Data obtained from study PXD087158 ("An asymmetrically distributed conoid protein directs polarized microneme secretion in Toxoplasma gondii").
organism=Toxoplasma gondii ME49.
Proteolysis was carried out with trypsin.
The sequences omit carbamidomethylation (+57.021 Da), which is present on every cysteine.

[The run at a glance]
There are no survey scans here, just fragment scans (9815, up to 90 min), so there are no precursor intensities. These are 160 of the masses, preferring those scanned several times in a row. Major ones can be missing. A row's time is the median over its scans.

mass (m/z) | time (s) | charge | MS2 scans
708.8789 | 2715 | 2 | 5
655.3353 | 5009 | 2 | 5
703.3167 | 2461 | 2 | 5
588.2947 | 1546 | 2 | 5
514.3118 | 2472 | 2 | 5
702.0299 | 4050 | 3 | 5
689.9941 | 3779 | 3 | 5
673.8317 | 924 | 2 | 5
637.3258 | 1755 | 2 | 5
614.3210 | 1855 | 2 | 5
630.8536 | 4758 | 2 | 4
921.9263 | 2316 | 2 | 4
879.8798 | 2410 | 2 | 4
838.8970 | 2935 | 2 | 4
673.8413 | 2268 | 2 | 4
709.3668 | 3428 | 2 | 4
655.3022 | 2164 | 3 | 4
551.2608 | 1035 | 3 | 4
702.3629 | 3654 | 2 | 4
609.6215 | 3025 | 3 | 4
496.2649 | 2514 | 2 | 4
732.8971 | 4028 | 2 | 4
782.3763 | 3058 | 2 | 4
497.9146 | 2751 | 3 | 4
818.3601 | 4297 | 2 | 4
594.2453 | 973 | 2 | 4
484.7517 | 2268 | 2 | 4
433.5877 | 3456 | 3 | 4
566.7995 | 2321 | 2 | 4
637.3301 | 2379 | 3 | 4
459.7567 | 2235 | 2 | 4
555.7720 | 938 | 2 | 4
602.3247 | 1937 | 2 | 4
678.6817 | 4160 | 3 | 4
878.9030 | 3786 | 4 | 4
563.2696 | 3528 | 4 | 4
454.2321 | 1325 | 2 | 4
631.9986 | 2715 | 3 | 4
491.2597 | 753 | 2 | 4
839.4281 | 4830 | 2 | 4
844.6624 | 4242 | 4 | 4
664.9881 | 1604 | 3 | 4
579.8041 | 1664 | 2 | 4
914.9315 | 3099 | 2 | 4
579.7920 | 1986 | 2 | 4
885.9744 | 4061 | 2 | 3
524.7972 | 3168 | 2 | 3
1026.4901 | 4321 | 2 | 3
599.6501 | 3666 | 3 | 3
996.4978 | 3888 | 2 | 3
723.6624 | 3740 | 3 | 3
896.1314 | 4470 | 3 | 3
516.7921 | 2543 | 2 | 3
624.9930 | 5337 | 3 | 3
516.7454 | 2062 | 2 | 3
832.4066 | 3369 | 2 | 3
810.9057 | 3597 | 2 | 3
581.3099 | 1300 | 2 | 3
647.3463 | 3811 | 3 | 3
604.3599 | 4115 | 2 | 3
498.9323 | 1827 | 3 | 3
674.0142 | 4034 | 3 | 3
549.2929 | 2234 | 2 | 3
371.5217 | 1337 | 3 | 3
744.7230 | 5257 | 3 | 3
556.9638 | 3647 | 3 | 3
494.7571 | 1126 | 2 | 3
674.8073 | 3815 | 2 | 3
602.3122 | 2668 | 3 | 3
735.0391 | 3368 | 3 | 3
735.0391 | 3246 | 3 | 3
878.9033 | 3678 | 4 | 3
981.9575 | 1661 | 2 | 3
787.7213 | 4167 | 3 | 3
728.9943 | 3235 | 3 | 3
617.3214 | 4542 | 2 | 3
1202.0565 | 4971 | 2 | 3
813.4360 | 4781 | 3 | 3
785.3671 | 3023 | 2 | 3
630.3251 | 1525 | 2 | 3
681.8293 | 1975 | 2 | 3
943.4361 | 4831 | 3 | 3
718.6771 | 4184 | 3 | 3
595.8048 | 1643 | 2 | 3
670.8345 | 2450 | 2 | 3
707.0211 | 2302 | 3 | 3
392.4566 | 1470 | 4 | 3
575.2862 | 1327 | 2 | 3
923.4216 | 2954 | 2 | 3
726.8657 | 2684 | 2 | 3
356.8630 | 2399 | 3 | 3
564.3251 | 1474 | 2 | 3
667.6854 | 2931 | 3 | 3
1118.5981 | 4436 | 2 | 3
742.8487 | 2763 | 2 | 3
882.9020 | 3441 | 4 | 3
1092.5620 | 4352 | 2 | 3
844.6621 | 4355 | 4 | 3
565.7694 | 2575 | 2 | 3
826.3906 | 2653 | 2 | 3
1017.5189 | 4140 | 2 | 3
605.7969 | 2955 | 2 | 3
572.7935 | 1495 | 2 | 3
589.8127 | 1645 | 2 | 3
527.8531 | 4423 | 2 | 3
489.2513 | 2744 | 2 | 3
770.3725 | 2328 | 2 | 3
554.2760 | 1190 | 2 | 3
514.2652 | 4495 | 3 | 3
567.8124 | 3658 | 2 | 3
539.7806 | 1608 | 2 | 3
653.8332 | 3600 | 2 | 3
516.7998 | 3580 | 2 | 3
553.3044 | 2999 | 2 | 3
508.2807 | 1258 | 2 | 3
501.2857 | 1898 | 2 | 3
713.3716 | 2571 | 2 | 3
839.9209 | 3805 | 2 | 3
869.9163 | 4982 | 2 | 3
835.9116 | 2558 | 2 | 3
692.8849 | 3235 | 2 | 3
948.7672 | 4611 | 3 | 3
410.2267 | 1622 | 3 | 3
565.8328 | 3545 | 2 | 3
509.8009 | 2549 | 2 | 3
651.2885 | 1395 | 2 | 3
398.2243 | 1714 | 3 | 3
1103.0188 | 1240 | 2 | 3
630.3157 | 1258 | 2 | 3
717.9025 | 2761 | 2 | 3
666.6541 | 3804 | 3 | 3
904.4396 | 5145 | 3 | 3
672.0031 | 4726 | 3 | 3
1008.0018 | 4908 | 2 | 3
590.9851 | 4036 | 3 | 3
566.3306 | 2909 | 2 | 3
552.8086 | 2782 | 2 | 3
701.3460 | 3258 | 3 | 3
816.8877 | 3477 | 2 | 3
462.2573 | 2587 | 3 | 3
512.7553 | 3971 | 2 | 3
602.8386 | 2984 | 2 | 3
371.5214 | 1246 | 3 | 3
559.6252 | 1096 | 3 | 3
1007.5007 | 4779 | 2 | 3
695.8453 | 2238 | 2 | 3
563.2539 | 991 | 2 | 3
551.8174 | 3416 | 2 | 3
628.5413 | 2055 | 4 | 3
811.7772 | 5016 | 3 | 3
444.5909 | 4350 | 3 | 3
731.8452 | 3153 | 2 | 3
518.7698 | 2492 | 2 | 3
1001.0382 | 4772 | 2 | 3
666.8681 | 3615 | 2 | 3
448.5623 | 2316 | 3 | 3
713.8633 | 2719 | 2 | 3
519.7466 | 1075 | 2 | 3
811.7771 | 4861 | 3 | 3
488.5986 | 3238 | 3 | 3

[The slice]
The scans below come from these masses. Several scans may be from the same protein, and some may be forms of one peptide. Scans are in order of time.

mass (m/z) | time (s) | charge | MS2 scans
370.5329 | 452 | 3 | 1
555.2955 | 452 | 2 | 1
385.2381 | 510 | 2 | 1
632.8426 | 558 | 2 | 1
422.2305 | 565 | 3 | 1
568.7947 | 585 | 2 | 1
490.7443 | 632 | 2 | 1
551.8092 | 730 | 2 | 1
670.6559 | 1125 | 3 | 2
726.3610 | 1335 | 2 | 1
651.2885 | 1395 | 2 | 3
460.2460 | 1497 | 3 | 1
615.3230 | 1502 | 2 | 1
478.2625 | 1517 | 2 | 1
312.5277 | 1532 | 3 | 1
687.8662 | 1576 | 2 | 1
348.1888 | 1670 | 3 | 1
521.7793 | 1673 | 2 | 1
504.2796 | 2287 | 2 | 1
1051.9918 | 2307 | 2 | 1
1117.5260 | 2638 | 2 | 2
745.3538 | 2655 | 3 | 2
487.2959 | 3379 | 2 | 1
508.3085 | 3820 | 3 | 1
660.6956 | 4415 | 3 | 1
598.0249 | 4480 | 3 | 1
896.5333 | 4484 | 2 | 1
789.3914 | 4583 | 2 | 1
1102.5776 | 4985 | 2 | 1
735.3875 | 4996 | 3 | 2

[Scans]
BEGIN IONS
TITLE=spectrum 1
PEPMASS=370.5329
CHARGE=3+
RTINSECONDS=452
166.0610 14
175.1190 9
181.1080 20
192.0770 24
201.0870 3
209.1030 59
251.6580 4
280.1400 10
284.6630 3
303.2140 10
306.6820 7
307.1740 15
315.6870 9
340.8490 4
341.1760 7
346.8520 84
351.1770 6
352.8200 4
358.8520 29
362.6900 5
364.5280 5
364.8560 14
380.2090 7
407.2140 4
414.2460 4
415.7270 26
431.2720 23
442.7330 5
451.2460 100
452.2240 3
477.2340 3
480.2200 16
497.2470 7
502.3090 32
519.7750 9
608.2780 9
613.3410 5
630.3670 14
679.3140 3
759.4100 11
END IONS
First choice: AHAAEQAQKR (99%)
From: HTH La-type RNA-binding domain-containing protein (TGME49_268950, S8G965)
Assigned peaks:
- 175.1190: y1
- 303.2140: y2
- 431.2720: y3
- 502.3090: y4
- 251.6580: y4^2+
- 630.3670: y5
- 315.6870: y5^2+
- 759.4100: y6
- 380.2090: y6^2+
- 415.7270: y7^2+
- 451.2460: y8^2+
- 519.7750: y9^2+
- 346.8520: y9^3+
- 209.1030: b2
- 280.1400: b3
- 351.1770: b4
- 480.2200: b5
- 608.2780: b6
- 679.3140: b7
- 414.2460: y3-17
- 613.3410: y5-17
- 307.1740: y5-17^2+
- 407.2140: y7-17^2+
- 442.7330: y8-17^2+
- 181.1080: a2
- 452.2240: a5
- 364.5280: parent-18^3+
- 364.8560: parent-17^3+
- 201.0870: internal AE

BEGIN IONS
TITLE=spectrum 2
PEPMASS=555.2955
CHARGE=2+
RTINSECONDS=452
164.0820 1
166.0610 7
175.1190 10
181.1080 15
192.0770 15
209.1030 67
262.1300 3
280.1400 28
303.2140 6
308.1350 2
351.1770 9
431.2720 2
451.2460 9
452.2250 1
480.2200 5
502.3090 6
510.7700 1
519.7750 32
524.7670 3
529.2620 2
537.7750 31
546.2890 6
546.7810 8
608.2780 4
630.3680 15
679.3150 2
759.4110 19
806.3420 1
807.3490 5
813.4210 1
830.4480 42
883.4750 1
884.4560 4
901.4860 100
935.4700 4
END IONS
The same neutral mass as scan 1, in a different charge state and at about the same time. The peaks in common include that scan's y1, y2, y3, y4, y5, y6, y8^2+ and y9^2+.
First choice: AHAAEQAQKR (99%)
From: HTH La-type RNA-binding domain-containing protein (TGME49_268950, S8G965)
Assigned peaks:
- 175.1190: y1
- 303.2140: y2
- 431.2720: y3
- 502.3090: y4
- 630.3680: y5
- 759.4110: y6
- 830.4480: y7
- 901.4860: y8
- 451.2460: y8^2+
- 519.7750: y9^2+
- 209.1030: b2
- 280.1400: b3
- 351.1770: b4
- 480.2200: b5
- 608.2780: b6
- 679.3150: b7
- 935.4700: b9
- 813.4210: y7-17
- 883.4750: y8-18
- 884.4560: y8-17
- 510.7700: y9-18^2+
- 262.1300: b3-18
- 181.1080: a2
- 452.2250: a5
- 546.2890: parent-18^2+
- 546.7810: parent-17^2+

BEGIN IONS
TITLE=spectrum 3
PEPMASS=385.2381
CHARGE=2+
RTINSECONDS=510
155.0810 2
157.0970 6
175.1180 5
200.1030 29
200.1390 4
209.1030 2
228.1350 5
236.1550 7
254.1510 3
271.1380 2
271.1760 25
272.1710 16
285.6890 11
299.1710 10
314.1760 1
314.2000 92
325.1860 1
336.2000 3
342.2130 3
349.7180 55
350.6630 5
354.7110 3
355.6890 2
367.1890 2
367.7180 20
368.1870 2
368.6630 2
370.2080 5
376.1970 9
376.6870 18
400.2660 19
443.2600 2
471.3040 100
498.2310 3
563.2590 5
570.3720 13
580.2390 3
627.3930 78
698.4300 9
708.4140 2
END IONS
First choice: AAGVAKPR (99%)
From: Uncharacterized protein (TGME49_308860, A0A125YYN9)
Assigned peaks:
- 175.1180: y1
- 272.1710: y2
- 400.2660: y3
- 471.3040: y4
- 236.1550: y4^2+
- 570.3720: y5
- 285.6890: y5^2+
- 627.3930: y6
- 314.2000: y6^2+
- 698.4300: y7
- 349.7180: y7^2+
- 200.1030: b3
- 299.1710: b4
- 370.2080: b5
- 271.1760: a4
- 342.2130: a5
- 157.0970: internal GV
- 200.1390: internal AK
- 228.1350: internal AGV

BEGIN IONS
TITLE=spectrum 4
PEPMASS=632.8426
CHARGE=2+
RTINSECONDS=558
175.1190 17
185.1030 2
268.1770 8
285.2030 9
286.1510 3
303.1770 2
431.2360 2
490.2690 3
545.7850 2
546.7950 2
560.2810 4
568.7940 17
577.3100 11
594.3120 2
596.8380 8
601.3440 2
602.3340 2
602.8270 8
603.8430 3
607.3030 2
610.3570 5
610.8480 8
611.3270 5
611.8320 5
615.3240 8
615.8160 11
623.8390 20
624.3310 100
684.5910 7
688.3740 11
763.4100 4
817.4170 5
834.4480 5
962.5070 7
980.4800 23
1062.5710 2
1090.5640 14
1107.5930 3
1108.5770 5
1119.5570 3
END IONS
First choice: KRYESVAQQR (99%)
From: HTH La-type RNA-binding domain-containing protein (TGME49_268950, S8G965)
Assigned peaks:
- 175.1190: y1
- 303.1770: y2
- 431.2360: y3
- 601.3440: y5
- 688.3740: y6
- 817.4170: y7
- 980.4800: y8
- 568.7940: y9^2+
- 285.2030: b2
- 577.3100: b4
- 763.4100: b6
- 834.4480: b7
- 962.5070: b8
- 1090.5640: b9
- 545.7850: b9^2+
- 286.1510: y2-17
- 1119.5570: y9-17
- 268.1770: b2-17
- 560.2810: b4-17
- 1062.5710: a9
- 623.8390: parent-18^2+
- 624.3310: parent-17^2+

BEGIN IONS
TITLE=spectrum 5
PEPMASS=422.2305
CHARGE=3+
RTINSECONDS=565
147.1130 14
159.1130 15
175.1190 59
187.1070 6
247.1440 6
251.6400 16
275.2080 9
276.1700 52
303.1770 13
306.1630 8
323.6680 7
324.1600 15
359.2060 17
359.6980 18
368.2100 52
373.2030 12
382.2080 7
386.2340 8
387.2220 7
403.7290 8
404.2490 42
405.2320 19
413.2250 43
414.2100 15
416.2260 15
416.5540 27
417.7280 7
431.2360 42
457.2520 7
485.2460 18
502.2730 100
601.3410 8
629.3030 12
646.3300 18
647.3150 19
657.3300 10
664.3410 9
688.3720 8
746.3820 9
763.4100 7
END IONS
The same neutral mass as scan 4, at another charge and at about the same time. Recurring here: that scan's b6, y1, y2, y3, y5 and y6.
First choice: KRYESVAQQR (99%)
From: HTH La-type RNA-binding domain-containing protein (TGME49_268950, S8G965)
Assigned peaks:
- 175.1190: y1
- 303.1770: y2
- 431.2360: y3
- 502.2730: y4
- 251.6400: y4^2+
- 601.3410: y5
- 688.3720: y6
- 664.3410: b5
- 763.4100: b6
- 382.2080: b6^2+
- 417.7280: b7^2+
- 413.2250: y3-18
- 414.2100: y3-17
- 485.2460: y4-17
- 646.3300: b5-18
- 647.3150: b5-17
- 323.6680: b5-18^2+
- 324.1600: b5-17^2+
- 746.3820: b6-17
- 373.2030: b6-18^2+
- 416.2260: parent-18^3+
- 416.5540: parent-17^3+
- 159.1130: internal SV-28
- 187.1070: internal SV

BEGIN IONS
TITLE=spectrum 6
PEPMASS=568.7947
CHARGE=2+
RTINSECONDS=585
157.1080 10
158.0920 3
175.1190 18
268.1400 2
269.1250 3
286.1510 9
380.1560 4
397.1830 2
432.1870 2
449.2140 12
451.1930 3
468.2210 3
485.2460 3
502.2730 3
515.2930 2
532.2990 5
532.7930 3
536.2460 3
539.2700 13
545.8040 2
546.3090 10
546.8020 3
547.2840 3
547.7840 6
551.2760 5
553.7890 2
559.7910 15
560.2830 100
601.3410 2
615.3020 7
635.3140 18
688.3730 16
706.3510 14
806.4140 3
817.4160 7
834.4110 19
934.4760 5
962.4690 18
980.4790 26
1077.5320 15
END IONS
Relative to scan 5, the neutral mass is about 128.09 Da lighter. Shared peaks include that scan's y1, y4, y5 and y6. Shifted by that mass: that scan's b5 to 536.2460 (b4 here), b6 to 635.3140 (b5 here).
First choice: RYESVAQQR (99%)
From: HTH La-type RNA-binding domain-containing protein (TGME49_268950, S8G965)
Assigned peaks:
- 175.1190: y1
- 502.2730: y4
- 601.3410: y5
- 688.3730: y6
- 817.4160: y7
- 980.4790: y8
- 449.2140: b3
- 536.2460: b4
- 635.3140: b5
- 706.3510: b6
- 834.4110: b7
- 962.4690: b8
- 157.1080: y1-18
- 158.0920: y1-17
- 286.1510: y2-17
- 485.2460: y4-17
- 432.1870: b3-17
- 806.4140: a7
- 934.4760: a8
- 559.7910: parent-18^2+
- 560.2830: parent-17^2+

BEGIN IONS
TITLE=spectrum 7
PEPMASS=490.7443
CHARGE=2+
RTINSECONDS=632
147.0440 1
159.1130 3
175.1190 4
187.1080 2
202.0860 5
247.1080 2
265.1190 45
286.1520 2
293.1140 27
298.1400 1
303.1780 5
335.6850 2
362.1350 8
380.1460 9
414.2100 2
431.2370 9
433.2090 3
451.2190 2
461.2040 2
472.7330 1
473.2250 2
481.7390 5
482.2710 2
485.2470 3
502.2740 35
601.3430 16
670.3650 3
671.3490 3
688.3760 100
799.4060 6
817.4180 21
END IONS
Compared with scan 6, this peptide measures about 156.10 Da lighter. Shared peaks include scan 6's y1, y4, y5, y6 and y7. Shifted by that mass: that scan's b3 to 293.1140 (b2 here), b4 to 380.1460 (b3 here).
First choice: YESVAQQR (99%)
From: HTH La-type RNA-binding domain-containing protein (TGME49_268950, S8G965)
Assigned peaks:
- 175.1190: y1
- 303.1780: y2
- 431.2370: y3
- 502.2740: y4
- 601.3430: y5
- 688.3760: y6
- 817.4180: y7
- 293.1140: b2
- 380.1460: b3
- 286.1520: y2-17
- 414.2100: y3-17
- 485.2470: y4-17
- 670.3650: y6-18
- 671.3490: y6-17
- 335.6850: y6-18^2+
- 799.4060: y7-18
- 362.1350: b3-18
- 461.2040: b4-18
- 265.1190: a2
- 481.7390: parent-18^2+
- 159.1130: internal SV-28
- 187.1080: internal SV

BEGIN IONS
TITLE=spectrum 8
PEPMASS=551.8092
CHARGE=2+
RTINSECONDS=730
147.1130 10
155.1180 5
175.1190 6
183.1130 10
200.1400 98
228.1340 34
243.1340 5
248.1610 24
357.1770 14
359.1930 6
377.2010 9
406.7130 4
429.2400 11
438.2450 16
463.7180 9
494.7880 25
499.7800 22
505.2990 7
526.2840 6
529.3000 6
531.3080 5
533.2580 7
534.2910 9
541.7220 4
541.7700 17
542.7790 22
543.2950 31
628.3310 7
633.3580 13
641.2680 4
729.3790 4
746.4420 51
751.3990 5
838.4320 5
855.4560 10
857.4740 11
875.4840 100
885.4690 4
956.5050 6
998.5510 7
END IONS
First choice: NIELQKETK (99%)
From: Uncharacterized protein (TGME49_308860, A0A125YYN9)
Assigned peaks:
- 147.1130: y1
- 248.1610: y2
- 377.2010: y3
- 505.2990: y4
- 633.3580: y5
- 746.4420: y6
- 875.4840: y7
- 438.2450: y7^2+
- 494.7880: y8^2+
- 228.1340: b2
- 357.1770: b3
- 855.4560: b7
- 956.5050: b8
- 359.1930: y3-18
- 857.4740: y7-18
- 429.2400: y7-18^2+
- 838.4320: b7-17
- 200.1400: a2
- 543.2950: parent-17^2+
- 243.1340: internal IE

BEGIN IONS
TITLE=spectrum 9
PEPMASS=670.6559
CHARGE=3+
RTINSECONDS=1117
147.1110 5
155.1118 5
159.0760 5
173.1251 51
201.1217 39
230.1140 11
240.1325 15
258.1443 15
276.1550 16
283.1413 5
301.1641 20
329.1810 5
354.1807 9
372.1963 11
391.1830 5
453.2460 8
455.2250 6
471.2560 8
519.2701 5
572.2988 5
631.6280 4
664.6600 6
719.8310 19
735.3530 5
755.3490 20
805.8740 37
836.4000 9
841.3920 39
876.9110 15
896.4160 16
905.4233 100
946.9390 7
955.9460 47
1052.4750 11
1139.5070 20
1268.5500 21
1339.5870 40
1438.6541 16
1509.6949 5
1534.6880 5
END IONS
First choice: VTGAATAVAESSETSEKDEK (99%)
From: HTH La-type RNA-binding domain-containing protein (TGME49_268950, S8G965)
Assigned peaks:
- 147.1110: y1
- 276.1550: y2
- 391.1830: y3
- 735.3530: y6
- 836.4000: y7
- 1052.4750: y9
- 1139.5070: y10
- 1268.5500: y11
- 1339.5870: y12
- 1438.6541: y13
- 719.8310: y13^2+
- 1509.6949: y14
- 755.3490: y14^2+
- 805.8740: y15^2+
- 841.3920: y16^2+
- 876.9110: y17^2+
- 905.4233: y18^2+
- 955.9460: y19^2+
- 201.1217: b2
- 258.1443: b3
- 329.1810: b4
- 572.2988: b7
- 896.4160: y18-18^2+
- 946.9390: y19-18^2+
- 240.1325: b3-18
- 159.0760: internal TG
- 230.1140: internal TGA

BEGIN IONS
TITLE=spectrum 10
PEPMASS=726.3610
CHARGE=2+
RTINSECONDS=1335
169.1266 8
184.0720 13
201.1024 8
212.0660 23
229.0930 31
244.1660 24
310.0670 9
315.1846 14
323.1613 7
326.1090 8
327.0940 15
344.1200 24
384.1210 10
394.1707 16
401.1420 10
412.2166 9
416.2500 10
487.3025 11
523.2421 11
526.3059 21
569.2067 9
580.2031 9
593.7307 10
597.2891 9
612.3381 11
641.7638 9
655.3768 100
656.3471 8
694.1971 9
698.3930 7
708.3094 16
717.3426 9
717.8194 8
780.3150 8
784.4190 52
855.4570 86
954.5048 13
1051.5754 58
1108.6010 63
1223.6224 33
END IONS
First choice: NNDGPVAEPAATAPK (99%)
From: HTH La-type RNA-binding domain-containing protein (TGME49_268950, S8G965)
Assigned peaks:
- 244.1660: y2
- 416.2500: y4
- 655.3768: y7
- 784.4190: y8
- 855.4570: y9
- 1051.5754: y11
- 1108.6010: y12
- 1223.6224: y13
- 229.0930: b2
- 344.1200: b3
- 401.1420: b4
- 212.0660: b2-17
- 326.1090: b3-18
- 327.0940: b3-17
- 780.3150: b8-17
- 412.2166: internal PAATA

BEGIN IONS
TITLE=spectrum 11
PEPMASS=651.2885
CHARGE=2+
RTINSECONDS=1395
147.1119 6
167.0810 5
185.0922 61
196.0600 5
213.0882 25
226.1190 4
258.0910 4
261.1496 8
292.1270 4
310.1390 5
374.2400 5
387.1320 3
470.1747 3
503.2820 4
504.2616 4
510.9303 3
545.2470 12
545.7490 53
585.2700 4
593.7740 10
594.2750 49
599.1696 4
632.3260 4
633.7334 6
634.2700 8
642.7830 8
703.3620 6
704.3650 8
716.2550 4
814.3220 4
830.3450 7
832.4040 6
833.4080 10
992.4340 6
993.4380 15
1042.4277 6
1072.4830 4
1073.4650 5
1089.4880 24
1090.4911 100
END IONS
First choice: DPPCEAEELNK (99%)
From: HTH La-type RNA-binding domain-containing protein (TGME49_268950, S8G965)
Assigned peaks:
- 147.1119: y1
- 374.2400: y3
- 503.2820: y4
- 632.3260: y5
- 703.3620: y6
- 832.4040: y7
- 992.4340: y8
- 1089.4880: y9
- 545.2470: y9^2+
- 593.7740: y10^2+
- 213.0882: b2
- 310.1390: b3
- 470.1747: b4
- 292.1270: b3-18
- 185.0922: a2
- 387.1320: internal PCE
- 716.2550: internal PCEAEE

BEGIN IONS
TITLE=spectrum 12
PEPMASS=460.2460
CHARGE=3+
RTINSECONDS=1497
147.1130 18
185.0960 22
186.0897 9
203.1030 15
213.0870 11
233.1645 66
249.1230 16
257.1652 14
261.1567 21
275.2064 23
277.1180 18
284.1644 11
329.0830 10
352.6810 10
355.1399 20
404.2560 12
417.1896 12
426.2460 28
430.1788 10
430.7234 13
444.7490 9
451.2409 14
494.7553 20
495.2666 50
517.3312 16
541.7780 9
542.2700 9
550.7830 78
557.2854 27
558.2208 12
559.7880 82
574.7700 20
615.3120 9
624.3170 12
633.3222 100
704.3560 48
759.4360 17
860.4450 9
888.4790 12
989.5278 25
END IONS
First choice: LFETENQLEKK (99%)
From: Uncharacterized protein (TGME49_308860, A0A125YYN9)
Assigned peaks:
- 147.1130: y1
- 275.2064: y2
- 517.3312: y4
- 759.4360: y6
- 888.4790: y7
- 989.5278: y8
- 495.2666: y8^2+
- 559.7880: y9^2+
- 633.3222: y10^2+
- 261.1567: b2
- 550.7830: y9-18^2+
- 624.3170: y10-18^2+
- 233.1645: a2
- 249.1230: internal FE-28
- 277.1180: internal FE

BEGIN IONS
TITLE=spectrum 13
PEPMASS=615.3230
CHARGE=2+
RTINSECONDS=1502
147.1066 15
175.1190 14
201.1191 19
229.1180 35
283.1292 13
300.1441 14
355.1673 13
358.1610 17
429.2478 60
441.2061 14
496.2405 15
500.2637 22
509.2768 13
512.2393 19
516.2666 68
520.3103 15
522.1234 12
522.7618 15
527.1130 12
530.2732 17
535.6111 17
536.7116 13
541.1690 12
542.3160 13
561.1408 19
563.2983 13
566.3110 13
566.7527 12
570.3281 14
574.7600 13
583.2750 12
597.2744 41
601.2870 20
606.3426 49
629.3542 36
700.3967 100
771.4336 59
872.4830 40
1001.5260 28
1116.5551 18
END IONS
First choice: LDETAAISPGQK (99%)
From: Uncharacterized protein (TGME49_239680, A0A125YL23)
Assigned peaks:
- 429.2478: y4
- 629.3542: y6
- 700.3967: y7
- 771.4336: y8
- 872.4830: y9
- 1001.5260: y10
- 1116.5551: y11
- 229.1180: b2
- 358.1610: b3
- 601.2870: b6
- 512.2393: b5-18
- 583.2750: b6-18

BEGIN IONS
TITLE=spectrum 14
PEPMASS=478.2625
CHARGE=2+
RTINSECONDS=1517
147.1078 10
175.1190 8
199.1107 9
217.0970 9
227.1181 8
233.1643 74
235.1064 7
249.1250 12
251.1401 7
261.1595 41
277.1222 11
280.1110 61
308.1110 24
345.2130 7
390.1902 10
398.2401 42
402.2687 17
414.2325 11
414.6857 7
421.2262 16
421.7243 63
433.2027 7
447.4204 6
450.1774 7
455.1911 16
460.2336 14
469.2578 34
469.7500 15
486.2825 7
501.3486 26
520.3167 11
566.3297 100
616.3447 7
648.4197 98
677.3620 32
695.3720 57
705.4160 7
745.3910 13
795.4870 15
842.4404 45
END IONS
First choice: CFFVVRK (65%); or IFEPAPGPK (10%)
From: HTH La-type RNA-binding domain-containing protein (TGME49_268950, S8G965), if the peptide is right
Assigned peaks (top candidate):
- 501.3486: y4
- 648.4197: y5
- 795.4870: y6
- 398.2401: y6^2+
- 308.1110: b2
- 280.1110: a2
- 469.2578: parent-18^2+
- 469.7500: parent-17^2+

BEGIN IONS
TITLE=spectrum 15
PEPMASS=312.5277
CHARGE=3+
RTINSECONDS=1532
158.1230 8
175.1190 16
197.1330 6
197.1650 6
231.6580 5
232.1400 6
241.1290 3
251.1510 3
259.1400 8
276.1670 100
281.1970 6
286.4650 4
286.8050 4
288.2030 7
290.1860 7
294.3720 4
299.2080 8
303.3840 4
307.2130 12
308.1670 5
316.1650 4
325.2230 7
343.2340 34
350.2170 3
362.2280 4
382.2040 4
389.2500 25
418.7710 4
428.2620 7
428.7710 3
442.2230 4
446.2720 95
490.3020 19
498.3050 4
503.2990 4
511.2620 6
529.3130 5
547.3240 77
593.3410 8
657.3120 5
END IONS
First choice: KTIFGITR (99%)
From: Uncharacterized protein (TGME49_308860, A0A125YYN9)
Assigned peaks:
- 175.1190: y1
- 276.1670: y2
- 389.2500: y3
- 446.2720: y4
- 593.3410: y5
- 343.2340: b3
- 490.3020: b4
- 547.3240: b5
- 259.1400: y2-17
- 428.2620: y4-18
- 325.2230: b3-18
- 529.3130: b5-18

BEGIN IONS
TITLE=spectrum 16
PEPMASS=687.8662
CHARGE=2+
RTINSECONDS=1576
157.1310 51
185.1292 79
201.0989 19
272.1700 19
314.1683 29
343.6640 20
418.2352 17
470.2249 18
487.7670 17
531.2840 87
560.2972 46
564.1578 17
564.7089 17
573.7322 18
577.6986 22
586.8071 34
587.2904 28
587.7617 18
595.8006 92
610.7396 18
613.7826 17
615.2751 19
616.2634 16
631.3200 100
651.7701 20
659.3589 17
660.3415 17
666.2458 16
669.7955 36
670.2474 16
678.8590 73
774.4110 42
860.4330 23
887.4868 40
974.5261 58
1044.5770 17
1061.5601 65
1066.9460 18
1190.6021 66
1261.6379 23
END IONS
First choice: IAESSLNELRDK (99%)
From: Uncharacterized protein (TGME49_308860, A0A125YYN9)
Assigned peaks:
- 418.2352: y3
- 774.4110: y6
- 887.4868: y7
- 974.5261: y8
- 487.7670: y8^2+
- 1061.5601: y9
- 531.2840: y9^2+
- 1190.6021: y10
- 595.8006: y10^2+
- 1261.6379: y11
- 631.3200: y11^2+
- 185.1292: b2
- 314.1683: b3
- 586.8071: y10-18^2+
- 587.2904: y10-17^2+
- 470.2249: b5-18
- 157.1310: a2
- 678.8590: parent-18^2+

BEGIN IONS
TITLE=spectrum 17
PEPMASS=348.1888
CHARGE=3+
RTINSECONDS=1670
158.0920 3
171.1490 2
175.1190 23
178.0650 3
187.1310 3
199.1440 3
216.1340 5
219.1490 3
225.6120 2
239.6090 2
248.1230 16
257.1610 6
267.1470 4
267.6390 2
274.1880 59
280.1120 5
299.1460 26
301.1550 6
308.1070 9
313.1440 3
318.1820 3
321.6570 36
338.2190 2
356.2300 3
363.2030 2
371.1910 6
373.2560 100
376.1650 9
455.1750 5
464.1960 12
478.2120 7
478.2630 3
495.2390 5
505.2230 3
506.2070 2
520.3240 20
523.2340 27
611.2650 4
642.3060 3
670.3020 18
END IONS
First choice: SKCFFVVR (99%)
From: HTH La-type RNA-binding domain-containing protein (TGME49_268950, S8G965)
Assigned peaks:
- 175.1190: y1
- 274.1880: y2
- 373.2560: y3
- 187.1310: y3^2+
- 520.3240: y4
- 478.2630: y7^2+
- 216.1340: b2
- 376.1650: b3
- 523.2340: b4
- 670.3020: b5
- 158.0920: y1-17
- 257.1610: y2-17
- 356.2300: y3-17
- 505.2230: b4-18
- 506.2070: b4-17
- 495.2390: a4
- 642.3060: a5
- 171.1490: internal VV-28
- 199.1440: internal VV
- 280.1120: internal CF-28
- 308.1070: internal CF
- 455.1750: internal CFF

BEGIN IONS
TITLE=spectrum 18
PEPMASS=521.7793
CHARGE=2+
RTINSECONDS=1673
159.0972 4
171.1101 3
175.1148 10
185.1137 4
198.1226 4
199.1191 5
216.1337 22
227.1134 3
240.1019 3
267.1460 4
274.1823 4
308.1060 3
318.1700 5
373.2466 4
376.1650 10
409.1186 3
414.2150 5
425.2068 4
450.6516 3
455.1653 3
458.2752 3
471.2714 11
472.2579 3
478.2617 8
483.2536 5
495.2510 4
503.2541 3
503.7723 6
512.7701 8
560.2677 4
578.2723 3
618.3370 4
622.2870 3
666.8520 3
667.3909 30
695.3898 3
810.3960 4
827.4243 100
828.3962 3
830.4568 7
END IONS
The same neutral mass as scan 17, at another charge and at about the same time. Shared peaks include that scan's b2, b3 and y7^2+.
First choice: SKCFFVVR (95%)
From: HTH La-type RNA-binding domain-containing protein (TGME49_268950, S8G965)
Assigned peaks:
- 667.3909: y5
- 827.4243: y6
- 414.2150: y6^2+
- 478.2617: y7^2+
- 216.1337: b2
- 376.1650: b3
- 810.3960: y6-17
- 198.1226: b2-18
- 512.7701: parent-18^2+
- 308.1060: internal CF

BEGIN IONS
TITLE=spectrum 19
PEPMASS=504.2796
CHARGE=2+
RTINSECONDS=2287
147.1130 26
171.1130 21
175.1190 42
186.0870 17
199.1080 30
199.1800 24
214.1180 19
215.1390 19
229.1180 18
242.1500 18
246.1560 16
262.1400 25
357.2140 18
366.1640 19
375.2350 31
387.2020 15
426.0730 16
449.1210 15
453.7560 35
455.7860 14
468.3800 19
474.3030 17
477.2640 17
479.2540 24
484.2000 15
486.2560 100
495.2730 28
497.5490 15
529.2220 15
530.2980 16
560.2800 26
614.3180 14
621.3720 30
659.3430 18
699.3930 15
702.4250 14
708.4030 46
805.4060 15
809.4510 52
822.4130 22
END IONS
First choice: TPTSFVSLR (99%)
From: Tyrosine kinase-like (TKL) protein (TGME49_301270, A0A125YK18)
Assigned peaks:
- 175.1190: y1
- 375.2350: y3
- 474.3030: y4
- 621.3720: y5
- 708.4030: y6
- 809.4510: y7
- 453.7560: y8^2+
- 199.1080: b2
- 171.1130: a2
- 495.2730: parent-18^2+

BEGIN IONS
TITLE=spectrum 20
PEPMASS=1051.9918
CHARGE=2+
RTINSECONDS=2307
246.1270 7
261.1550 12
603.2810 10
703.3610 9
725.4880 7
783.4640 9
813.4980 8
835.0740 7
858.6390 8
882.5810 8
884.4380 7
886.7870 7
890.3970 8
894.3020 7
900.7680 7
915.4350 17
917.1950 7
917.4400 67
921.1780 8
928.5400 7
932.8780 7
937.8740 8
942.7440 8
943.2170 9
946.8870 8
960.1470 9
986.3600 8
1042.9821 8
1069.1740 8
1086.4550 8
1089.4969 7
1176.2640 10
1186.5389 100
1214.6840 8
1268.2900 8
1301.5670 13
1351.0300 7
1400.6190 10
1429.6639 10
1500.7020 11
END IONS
First choice: CISELAKDPPCEAEELNK (90%)
From: HTH La-type RNA-binding domain-containing protein (TGME49_268950, S8G965)
Assigned peaks:
- 261.1550: y2
- 703.3610: y6
- 1089.4969: y9
- 1186.5389: y10
- 1301.5670: y11
- 1429.6639: y12
- 1500.7020: y13
- 915.4350: y16^2+
- 603.2810: b5
- 917.4400: b8
- 1400.6190: b12
- 246.1270: a2
- 1042.9821: parent-18^2+

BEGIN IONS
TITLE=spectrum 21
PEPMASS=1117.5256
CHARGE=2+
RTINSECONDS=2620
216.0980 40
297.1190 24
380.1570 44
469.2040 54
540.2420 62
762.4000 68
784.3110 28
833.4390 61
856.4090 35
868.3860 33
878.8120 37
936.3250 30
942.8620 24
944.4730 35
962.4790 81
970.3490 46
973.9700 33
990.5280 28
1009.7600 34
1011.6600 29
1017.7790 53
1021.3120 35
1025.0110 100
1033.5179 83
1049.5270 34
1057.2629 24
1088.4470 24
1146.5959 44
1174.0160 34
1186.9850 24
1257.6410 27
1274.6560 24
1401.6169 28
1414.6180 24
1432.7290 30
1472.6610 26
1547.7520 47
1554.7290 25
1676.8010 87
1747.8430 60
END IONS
First choice: EGQTAAEDSAQIAEAKVESQTA (90%)
From: HTH La-type RNA-binding domain-containing protein (TGME49_268950, S8G965)
Assigned peaks:
- 762.4000: y7
- 833.4390: y8
- 962.4790: y9
- 1033.5179: y10
- 1146.5959: y11
- 1274.6560: y12
- 1432.7290: y14
- 1547.7520: y15
- 1676.8010: y16
- 1747.8430: y17
- 1088.4470: b11
- 1401.6169: b14
- 1472.6610: b15
- 944.4730: y9-18
- 1257.6410: y12-17
- 297.1190: b3-18
- 469.2040: b5-18
- 540.2420: b6-18
- 784.3110: b8-18
- 216.0980: internal SQ

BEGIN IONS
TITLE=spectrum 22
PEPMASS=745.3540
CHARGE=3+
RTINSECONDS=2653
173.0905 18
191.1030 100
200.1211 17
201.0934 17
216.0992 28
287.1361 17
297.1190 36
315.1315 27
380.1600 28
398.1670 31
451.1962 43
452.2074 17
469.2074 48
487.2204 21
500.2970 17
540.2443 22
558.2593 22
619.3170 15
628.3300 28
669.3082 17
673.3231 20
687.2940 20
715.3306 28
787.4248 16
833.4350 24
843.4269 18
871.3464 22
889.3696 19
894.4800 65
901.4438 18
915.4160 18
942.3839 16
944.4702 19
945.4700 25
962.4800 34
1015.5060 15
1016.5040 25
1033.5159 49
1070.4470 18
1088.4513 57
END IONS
Same neutral mass as scan 21, in a different charge state. The peaks in common include scan 21's b11, y8, y9 and y10.
First choice: EGQTAAEDSAQIAEAKVESQTA (90%)
From: HTH La-type RNA-binding domain-containing protein (TGME49_268950, S8G965)
Assigned peaks:
- 191.1030: y2
- 833.4350: y8
- 962.4800: y9
- 1033.5159: y10
- 315.1315: b3
- 487.2204: b5
- 558.2593: b6
- 687.2940: b7
- 889.3696: b9
- 1088.4513: b11
- 173.0905: y2-18
- 944.4702: y9-18
- 945.4700: y9-17
- 1015.5060: y10-18
- 1016.5040: y10-17
- 901.4438: y18-17^2+
- 297.1190: b3-18
- 398.1670: b4-18
- 469.2074: b5-18
- 540.2443: b6-18
- 871.3464: b9-18
- 942.3839: b10-18
- 1070.4470: b11-18
- 287.1361: a3
- 216.0992: internal SQ

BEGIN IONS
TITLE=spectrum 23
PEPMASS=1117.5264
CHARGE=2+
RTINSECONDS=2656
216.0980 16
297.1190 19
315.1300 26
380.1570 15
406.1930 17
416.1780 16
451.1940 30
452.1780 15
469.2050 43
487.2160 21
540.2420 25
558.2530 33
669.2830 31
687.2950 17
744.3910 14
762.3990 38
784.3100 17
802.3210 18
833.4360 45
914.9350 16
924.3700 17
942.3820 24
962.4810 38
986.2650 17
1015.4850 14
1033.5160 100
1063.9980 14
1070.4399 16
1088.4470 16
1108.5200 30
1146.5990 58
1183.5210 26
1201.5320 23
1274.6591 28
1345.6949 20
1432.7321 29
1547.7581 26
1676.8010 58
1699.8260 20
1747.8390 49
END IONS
Same precursor as scan 21. Shared peaks include scan 21's y9, y10, y11, y12, y14, y15, y16 and y17.
First choice: EGQTAAEDSAQIAEAKVESQTA (99%)
From: HTH La-type RNA-binding domain-containing protein (TGME49_268950, S8G965)
Assigned peaks:
- 406.1930: y4
- 762.3990: y7
- 833.4360: y8
- 962.4810: y9
- 1033.5160: y10
- 1146.5990: y11
- 1274.6591: y12
- 1345.6949: y13
- 1432.7321: y14
- 1547.7581: y15
- 1676.8010: y16
- 1747.8390: y17
- 315.1300: b3
- 416.1780: b4
- 487.2160: b5
- 558.2530: b6
- 687.2950: b7
- 802.3210: b8
- 1088.4470: b11
- 1201.5320: b12
- 1699.8260: b17
- 914.9350: b18^2+
- 744.3910: y7-18
- 1015.4850: y20-18^2+
- 297.1190: b3-18
- 469.2050: b5-18
- 540.2420: b6-18
- 669.2830: b7-18
- 784.3100: b8-18
- 942.3820: b10-18
- 1070.4399: b11-18
- 1183.5210: b12-18
- 1063.9980: b21-18^2+
- 1108.5200: parent-18^2+
- 216.0980: internal SQ

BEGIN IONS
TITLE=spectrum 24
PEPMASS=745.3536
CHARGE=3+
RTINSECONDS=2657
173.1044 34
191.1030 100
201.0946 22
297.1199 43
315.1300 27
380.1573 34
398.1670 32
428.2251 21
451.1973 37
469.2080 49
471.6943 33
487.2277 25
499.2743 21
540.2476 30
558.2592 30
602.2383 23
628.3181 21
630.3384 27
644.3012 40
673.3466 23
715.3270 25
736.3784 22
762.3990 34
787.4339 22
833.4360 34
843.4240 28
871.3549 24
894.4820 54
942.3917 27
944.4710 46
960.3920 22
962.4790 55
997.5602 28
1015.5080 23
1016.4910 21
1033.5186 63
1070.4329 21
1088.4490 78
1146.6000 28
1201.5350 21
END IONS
The same neutral mass as scan 23, at another charge and at about the same time. Shared peaks include scan 23's b3, b11, b12, y7, y8, y9, y10 and y11.
First choice: EGQTAAEDSAQIAEAKVESQTA (90%)
From: HTH La-type RNA-binding domain-containing protein (TGME49_268950, S8G965)
Assigned peaks:
- 191.1030: y2
- 762.3990: y7
- 833.4360: y8
- 962.4790: y9
- 1033.5186: y10
- 1146.6000: y11
- 673.3466: y13^2+
- 315.1300: b3
- 960.3920: b10
- 1088.4490: b11
- 1201.5350: b12
- 944.4710: y9-18
- 1015.5080: y10-18
- 1016.4910: y10-17
- 297.1199: b3-18
- 398.1670: b4-18
- 469.2080: b5-18
- 1070.4329: b11-18

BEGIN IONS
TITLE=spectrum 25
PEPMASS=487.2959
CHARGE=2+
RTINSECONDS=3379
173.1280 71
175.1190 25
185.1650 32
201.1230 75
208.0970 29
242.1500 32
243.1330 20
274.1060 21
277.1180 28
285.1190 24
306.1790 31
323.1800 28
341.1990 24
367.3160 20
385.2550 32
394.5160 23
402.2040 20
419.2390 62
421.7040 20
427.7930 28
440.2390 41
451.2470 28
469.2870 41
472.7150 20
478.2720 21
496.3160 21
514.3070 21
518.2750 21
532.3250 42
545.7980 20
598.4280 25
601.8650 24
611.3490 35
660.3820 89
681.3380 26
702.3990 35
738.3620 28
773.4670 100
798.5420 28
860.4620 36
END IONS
First choice: TVIQLPFR (99%)
From: Uncharacterized protein (TGME49_239680, A0A125YL23)
Assigned peaks:
- 175.1190: y1
- 419.2390: y3
- 532.3250: y4
- 660.3820: y5
- 773.4670: y6
- 201.1230: b2
- 173.1280: a2

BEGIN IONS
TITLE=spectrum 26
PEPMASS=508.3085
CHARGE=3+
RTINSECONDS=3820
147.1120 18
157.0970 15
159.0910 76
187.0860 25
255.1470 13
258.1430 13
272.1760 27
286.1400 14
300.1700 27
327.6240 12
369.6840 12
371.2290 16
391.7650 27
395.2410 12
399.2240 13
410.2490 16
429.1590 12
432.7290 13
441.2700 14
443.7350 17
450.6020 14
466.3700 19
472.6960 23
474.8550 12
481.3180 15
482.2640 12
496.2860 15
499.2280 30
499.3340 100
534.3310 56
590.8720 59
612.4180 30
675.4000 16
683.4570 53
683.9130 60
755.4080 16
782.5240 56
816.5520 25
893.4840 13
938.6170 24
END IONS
First choice: GVWLEGVVALPVRK (99%)
From: Bacterial surface antigen (D15) domain-containing protein (TGME49_205570, A0A125YGM2)
Assigned peaks:
- 147.1120: y1
- 499.3340: y4
- 612.4180: y5
- 683.4570: y6
- 782.5240: y7
- 391.7650: y7^2+
- 938.6170: y9
- 534.3310: y10^2+
- 590.8720: y11^2+
- 683.9130: y12^2+
- 157.0970: b2
- 675.4000: y12-17^2+
- 893.4840: b9-18
- 272.1760: internal WL-28
- 286.1400: internal EGV
- 300.1700: internal WL
- 399.2240: internal LEGV
- 159.0910: W immonium

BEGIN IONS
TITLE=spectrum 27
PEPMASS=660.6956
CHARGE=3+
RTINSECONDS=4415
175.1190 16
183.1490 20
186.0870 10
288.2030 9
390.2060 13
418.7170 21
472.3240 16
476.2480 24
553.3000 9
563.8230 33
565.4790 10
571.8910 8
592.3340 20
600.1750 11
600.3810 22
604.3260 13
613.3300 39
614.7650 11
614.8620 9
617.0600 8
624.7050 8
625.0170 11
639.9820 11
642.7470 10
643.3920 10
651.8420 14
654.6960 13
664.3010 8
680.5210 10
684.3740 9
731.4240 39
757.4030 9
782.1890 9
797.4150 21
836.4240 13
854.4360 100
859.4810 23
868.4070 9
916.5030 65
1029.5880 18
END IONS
First choice: RLEVDPSGPLGQMQALLR (99%)
From: Uncharacterized protein (TGME49_239680, A0A125YL23)
Assigned peaks:
- 175.1190: y1
- 288.2030: y2
- 472.3240: y4
- 600.3810: y5
- 731.4240: y6
- 859.4810: y7
- 916.5030: y8
- 1029.5880: y9
- 563.8230: y10^2+
- 592.3340: y11^2+
- 684.3740: y13^2+
- 613.3300: b5
- 797.4150: b7
- 854.4360: b8
- 476.2480: b9^2+
- 390.2060: b7-18^2+
- 836.4240: b8-18
- 418.7170: b8-18^2+
- 654.6960: parent-18^3+
- 186.0870: internal GQ

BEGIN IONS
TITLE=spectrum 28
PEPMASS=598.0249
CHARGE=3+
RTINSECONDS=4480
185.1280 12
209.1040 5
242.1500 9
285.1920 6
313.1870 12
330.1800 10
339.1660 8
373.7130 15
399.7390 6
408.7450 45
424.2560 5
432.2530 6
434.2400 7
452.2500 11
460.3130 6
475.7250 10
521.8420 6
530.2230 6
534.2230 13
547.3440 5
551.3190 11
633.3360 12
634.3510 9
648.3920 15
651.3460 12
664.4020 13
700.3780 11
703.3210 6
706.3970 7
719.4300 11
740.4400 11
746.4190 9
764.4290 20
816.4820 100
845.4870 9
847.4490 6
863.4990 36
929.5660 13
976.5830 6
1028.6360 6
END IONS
First choice: LAGAPGPSIVIPATSLLSK (99%)
From: Uncharacterized protein (TGME49_308860, A0A125YYN9)
Assigned peaks:
- 460.3130: y4
- 547.3440: y5
- 648.3920: y6
- 719.4300: y7
- 816.4820: y8
- 408.7450: y8^2+
- 929.5660: y9
- 1028.6360: y10
- 740.4400: y15^2+
- 185.1280: b2
- 242.1500: b3
- 313.1870: b4
- 651.3460: b8
- 764.4290: b9
- 863.4990: b10
- 976.5830: b11
- 399.7390: y8-18^2+
- 633.3360: b8-18
- 746.4190: b9-18
- 845.4870: b10-18
- 285.1920: a4
- 339.1660: internal PGPS
- 452.2500: internal PGPSI
- 551.3190: internal PGPSIV

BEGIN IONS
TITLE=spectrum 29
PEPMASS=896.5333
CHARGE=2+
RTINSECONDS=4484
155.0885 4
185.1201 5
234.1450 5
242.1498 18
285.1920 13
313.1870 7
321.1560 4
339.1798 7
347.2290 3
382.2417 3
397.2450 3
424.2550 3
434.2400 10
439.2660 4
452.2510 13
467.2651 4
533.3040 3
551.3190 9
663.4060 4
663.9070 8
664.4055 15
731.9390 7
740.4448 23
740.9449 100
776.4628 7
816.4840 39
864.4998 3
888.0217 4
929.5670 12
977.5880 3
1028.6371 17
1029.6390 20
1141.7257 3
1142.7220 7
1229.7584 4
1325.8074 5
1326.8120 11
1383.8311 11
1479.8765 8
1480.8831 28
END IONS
The same neutral mass as scan 28, at another charge and at about the same time. Recurring here: scan 28's b3, b4, y8, y9, y10 and y15^2+.
First choice: LAGAPGPSIVIPATSLLSK (99%)
From: Uncharacterized protein (TGME49_308860, A0A125YYN9)
Assigned peaks:
- 234.1450: y2
- 347.2290: y3
- 816.4840: y8
- 929.5670: y9
- 1028.6371: y10
- 1141.7257: y11
- 1325.8074: y13
- 663.4060: y13^2+
- 1479.8765: y15
- 740.4448: y15^2+
- 242.1498: b3
- 313.1870: b4
- 467.2651: b6
- 285.1920: a4
- 439.2660: a6
- 888.0217: parent-17^2+
- 397.2450: internal PSIV
- 452.2510: internal PGPSI
- 551.3190: internal PGPSIV
- 1029.6390: y10 iso1

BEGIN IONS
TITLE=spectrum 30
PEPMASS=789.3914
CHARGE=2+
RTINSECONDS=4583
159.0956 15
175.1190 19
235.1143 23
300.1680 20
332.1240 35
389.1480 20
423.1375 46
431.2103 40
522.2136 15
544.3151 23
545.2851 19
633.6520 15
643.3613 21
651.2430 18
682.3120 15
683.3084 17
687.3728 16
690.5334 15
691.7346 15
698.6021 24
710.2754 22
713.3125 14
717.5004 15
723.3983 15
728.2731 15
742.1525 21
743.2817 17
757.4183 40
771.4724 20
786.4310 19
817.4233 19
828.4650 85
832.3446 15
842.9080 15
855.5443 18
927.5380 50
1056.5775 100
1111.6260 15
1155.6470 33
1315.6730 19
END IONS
First choice: DFCVEVANVLNAAR (99%)
From: Uncharacterized protein (TGME49_308860, A0A125YYN9)
Assigned peaks:
- 175.1190: y1
- 544.3151: y5
- 757.4183: y7
- 828.4650: y8
- 927.5380: y9
- 1056.5775: y10
- 1155.6470: y11
- 1315.6730: y12
- 423.1375: b3
- 651.2430: b5
- 300.1680: y3-17
- 389.1480: internal CVE

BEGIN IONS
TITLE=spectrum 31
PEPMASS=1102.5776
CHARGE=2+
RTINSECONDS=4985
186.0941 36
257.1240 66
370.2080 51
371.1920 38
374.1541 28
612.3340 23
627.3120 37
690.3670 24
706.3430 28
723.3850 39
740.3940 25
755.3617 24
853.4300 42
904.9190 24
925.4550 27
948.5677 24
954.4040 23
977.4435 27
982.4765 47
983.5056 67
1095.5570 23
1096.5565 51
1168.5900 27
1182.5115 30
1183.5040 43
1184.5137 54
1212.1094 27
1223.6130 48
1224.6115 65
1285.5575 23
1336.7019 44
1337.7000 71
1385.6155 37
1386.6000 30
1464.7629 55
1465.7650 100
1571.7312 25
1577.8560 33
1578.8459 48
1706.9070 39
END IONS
First choice: NAALEQLQLQLEYETAELK (99%)
From: Uncharacterized protein (TGME49_308860, A0A125YYN9)
Assigned peaks:
- 690.3670: y6
- 853.4300: y7
- 982.4765: y8
- 1095.5570: y9
- 1223.6130: y10
- 1336.7019: y11
- 1464.7629: y12
- 1577.8560: y13
- 257.1240: b3
- 370.2080: b4
- 627.3120: b6
- 740.3940: b7
- 371.1920: internal LEQ
- 1224.6115: y10 iso1
- 1337.7000: y11 iso1
- 1578.8459: y13 iso1

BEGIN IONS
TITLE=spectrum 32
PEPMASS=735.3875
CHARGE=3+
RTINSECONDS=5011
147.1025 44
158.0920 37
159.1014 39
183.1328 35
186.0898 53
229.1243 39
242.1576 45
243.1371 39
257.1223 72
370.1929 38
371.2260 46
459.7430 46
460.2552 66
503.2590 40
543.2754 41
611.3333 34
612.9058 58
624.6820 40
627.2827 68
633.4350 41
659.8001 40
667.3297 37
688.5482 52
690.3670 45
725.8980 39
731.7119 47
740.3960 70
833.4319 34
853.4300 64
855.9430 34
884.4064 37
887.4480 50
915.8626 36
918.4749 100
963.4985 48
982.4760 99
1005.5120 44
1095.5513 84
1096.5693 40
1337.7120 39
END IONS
The same neutral mass as scan 31, in a different charge state and at about the same time. Recurring here: scan 31's b3, b7, y6, y7, y8 and y9.
First choice: NAALEQLQLQLEYETAELK (90%)
From: Uncharacterized protein (TGME49_308860, A0A125YYN9)
Assigned peaks:
- 690.3670: y6
- 853.4300: y7
- 982.4760: y8
- 1095.5513: y9
- 186.0898: b2
- 257.1223: b3
- 740.3960: b7
- 371.2260: y3-18
- 158.0920: a2

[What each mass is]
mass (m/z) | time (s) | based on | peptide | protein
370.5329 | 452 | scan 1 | AHAAEQAQKR | HTH La-type RNA-binding domain-containing protein (S8G965)
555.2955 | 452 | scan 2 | AHAAEQAQKR | HTH La-type RNA-binding domain-containing protein (S8G965)
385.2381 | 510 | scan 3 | AAGVAKPR | Uncharacterized protein (A0A125YYN9)
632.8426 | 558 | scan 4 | KRYESVAQQR | HTH La-type RNA-binding domain-containing protein (S8G965)
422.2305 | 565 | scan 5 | KRYESVAQQR | HTH La-type RNA-binding domain-containing protein (S8G965)
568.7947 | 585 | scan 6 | RYESVAQQR | HTH La-type RNA-binding domain-containing protein (S8G965)
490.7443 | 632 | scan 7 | YESVAQQR | HTH La-type RNA-binding domain-containing protein (S8G965)
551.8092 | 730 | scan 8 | NIELQKETK | Uncharacterized protein (A0A125YYN9)
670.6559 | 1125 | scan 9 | VTGAATAVAESSETSEKDEK | HTH La-type RNA-binding domain-containing protein (S8G965)
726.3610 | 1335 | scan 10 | NNDGPVAEPAATAPK | HTH La-type RNA-binding domain-containing protein (S8G965)
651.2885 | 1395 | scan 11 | DPPCEAEELNK | HTH La-type RNA-binding domain-containing protein (S8G965)
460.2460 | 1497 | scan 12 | LFETENQLEKK | Uncharacterized protein (A0A125YYN9)
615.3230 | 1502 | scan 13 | LDETAAISPGQK | Uncharacterized protein (A0A125YL23)
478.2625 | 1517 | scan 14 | CFFVVRK (uncertain) | HTH La-type RNA-binding domain-containing protein (S8G965), if the peptide is right
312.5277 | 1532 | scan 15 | KTIFGITR | Uncharacterized protein (A0A125YYN9)
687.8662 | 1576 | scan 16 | IAESSLNELRDK | Uncharacterized protein (A0A125YYN9)
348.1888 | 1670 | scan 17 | SKCFFVVR | HTH La-type RNA-binding domain-containing protein (S8G965)
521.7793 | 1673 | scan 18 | SKCFFVVR | HTH La-type RNA-binding domain-containing protein (S8G965)
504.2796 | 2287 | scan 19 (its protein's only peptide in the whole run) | TPTSFVSLR | Tyrosine kinase-like (TKL) protein (A0A125YK18) (rests on one peptide)
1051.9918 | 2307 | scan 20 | CISELAKDPPCEAEELNK | HTH La-type RNA-binding domain-containing protein (S8G965)
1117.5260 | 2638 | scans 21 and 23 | EGQTAAEDSAQIAEAKVESQTA | HTH La-type RNA-binding domain-containing protein (S8G965)
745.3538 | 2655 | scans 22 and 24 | EGQTAAEDSAQIAEAKVESQTA | HTH La-type RNA-binding domain-containing protein (S8G965)
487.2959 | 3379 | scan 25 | TVIQLPFR | Uncharacterized protein (A0A125YL23)
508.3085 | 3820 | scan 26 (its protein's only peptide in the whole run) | GVWLEGVVALPVRK | Bacterial surface antigen (D15) domain-containing protein (A0A125YGM2) (rests on one peptide)
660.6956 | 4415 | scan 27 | RLEVDPSGPLGQMQALLR | Uncharacterized protein (A0A125YL23)
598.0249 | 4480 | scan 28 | LAGAPGPSIVIPATSLLSK | Uncharacterized protein (A0A125YYN9)
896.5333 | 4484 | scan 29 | LAGAPGPSIVIPATSLLSK | Uncharacterized protein (A0A125YYN9)
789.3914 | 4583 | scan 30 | DFCVEVANVLNAAR | Uncharacterized protein (A0A125YYN9)
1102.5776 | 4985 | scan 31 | NAALEQLQLQLEYETAELK | Uncharacterized protein (A0A125YYN9)
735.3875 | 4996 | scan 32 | NAALEQLQLQLEYETAELK | Uncharacterized protein (A0A125YYN9)

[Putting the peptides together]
- Scans 1, 2, 4, 5, 6, 7, 9, 10, 11, 17, 18, 20, 21, 22, 23 and 24: 10 peptides of HTH La-type RNA-binding domain-containing protein (TGME49_268950, S8G965). These scans cover residues 403-410, 430-447, 451-470, 480-499 and 507-543 of its 543 residues. Scan 14 may belong here too.
- Scans 3, 8, 12, 15, 16, 28, 29, 30, 31 and 32: 8 peptides of Uncharacterized protein (TGME49_308860, A0A125YYN9). These scans cover residues 180-187, 294-323, 326-346, 372-404 and 614-621 of its 654 residues.
- Scans 13, 25 and 27: 3 peptides of Uncharacterized protein (TGME49_239680, A0A125YL23). These scans cover residues 278-295 and 323-342 of its 601 residues.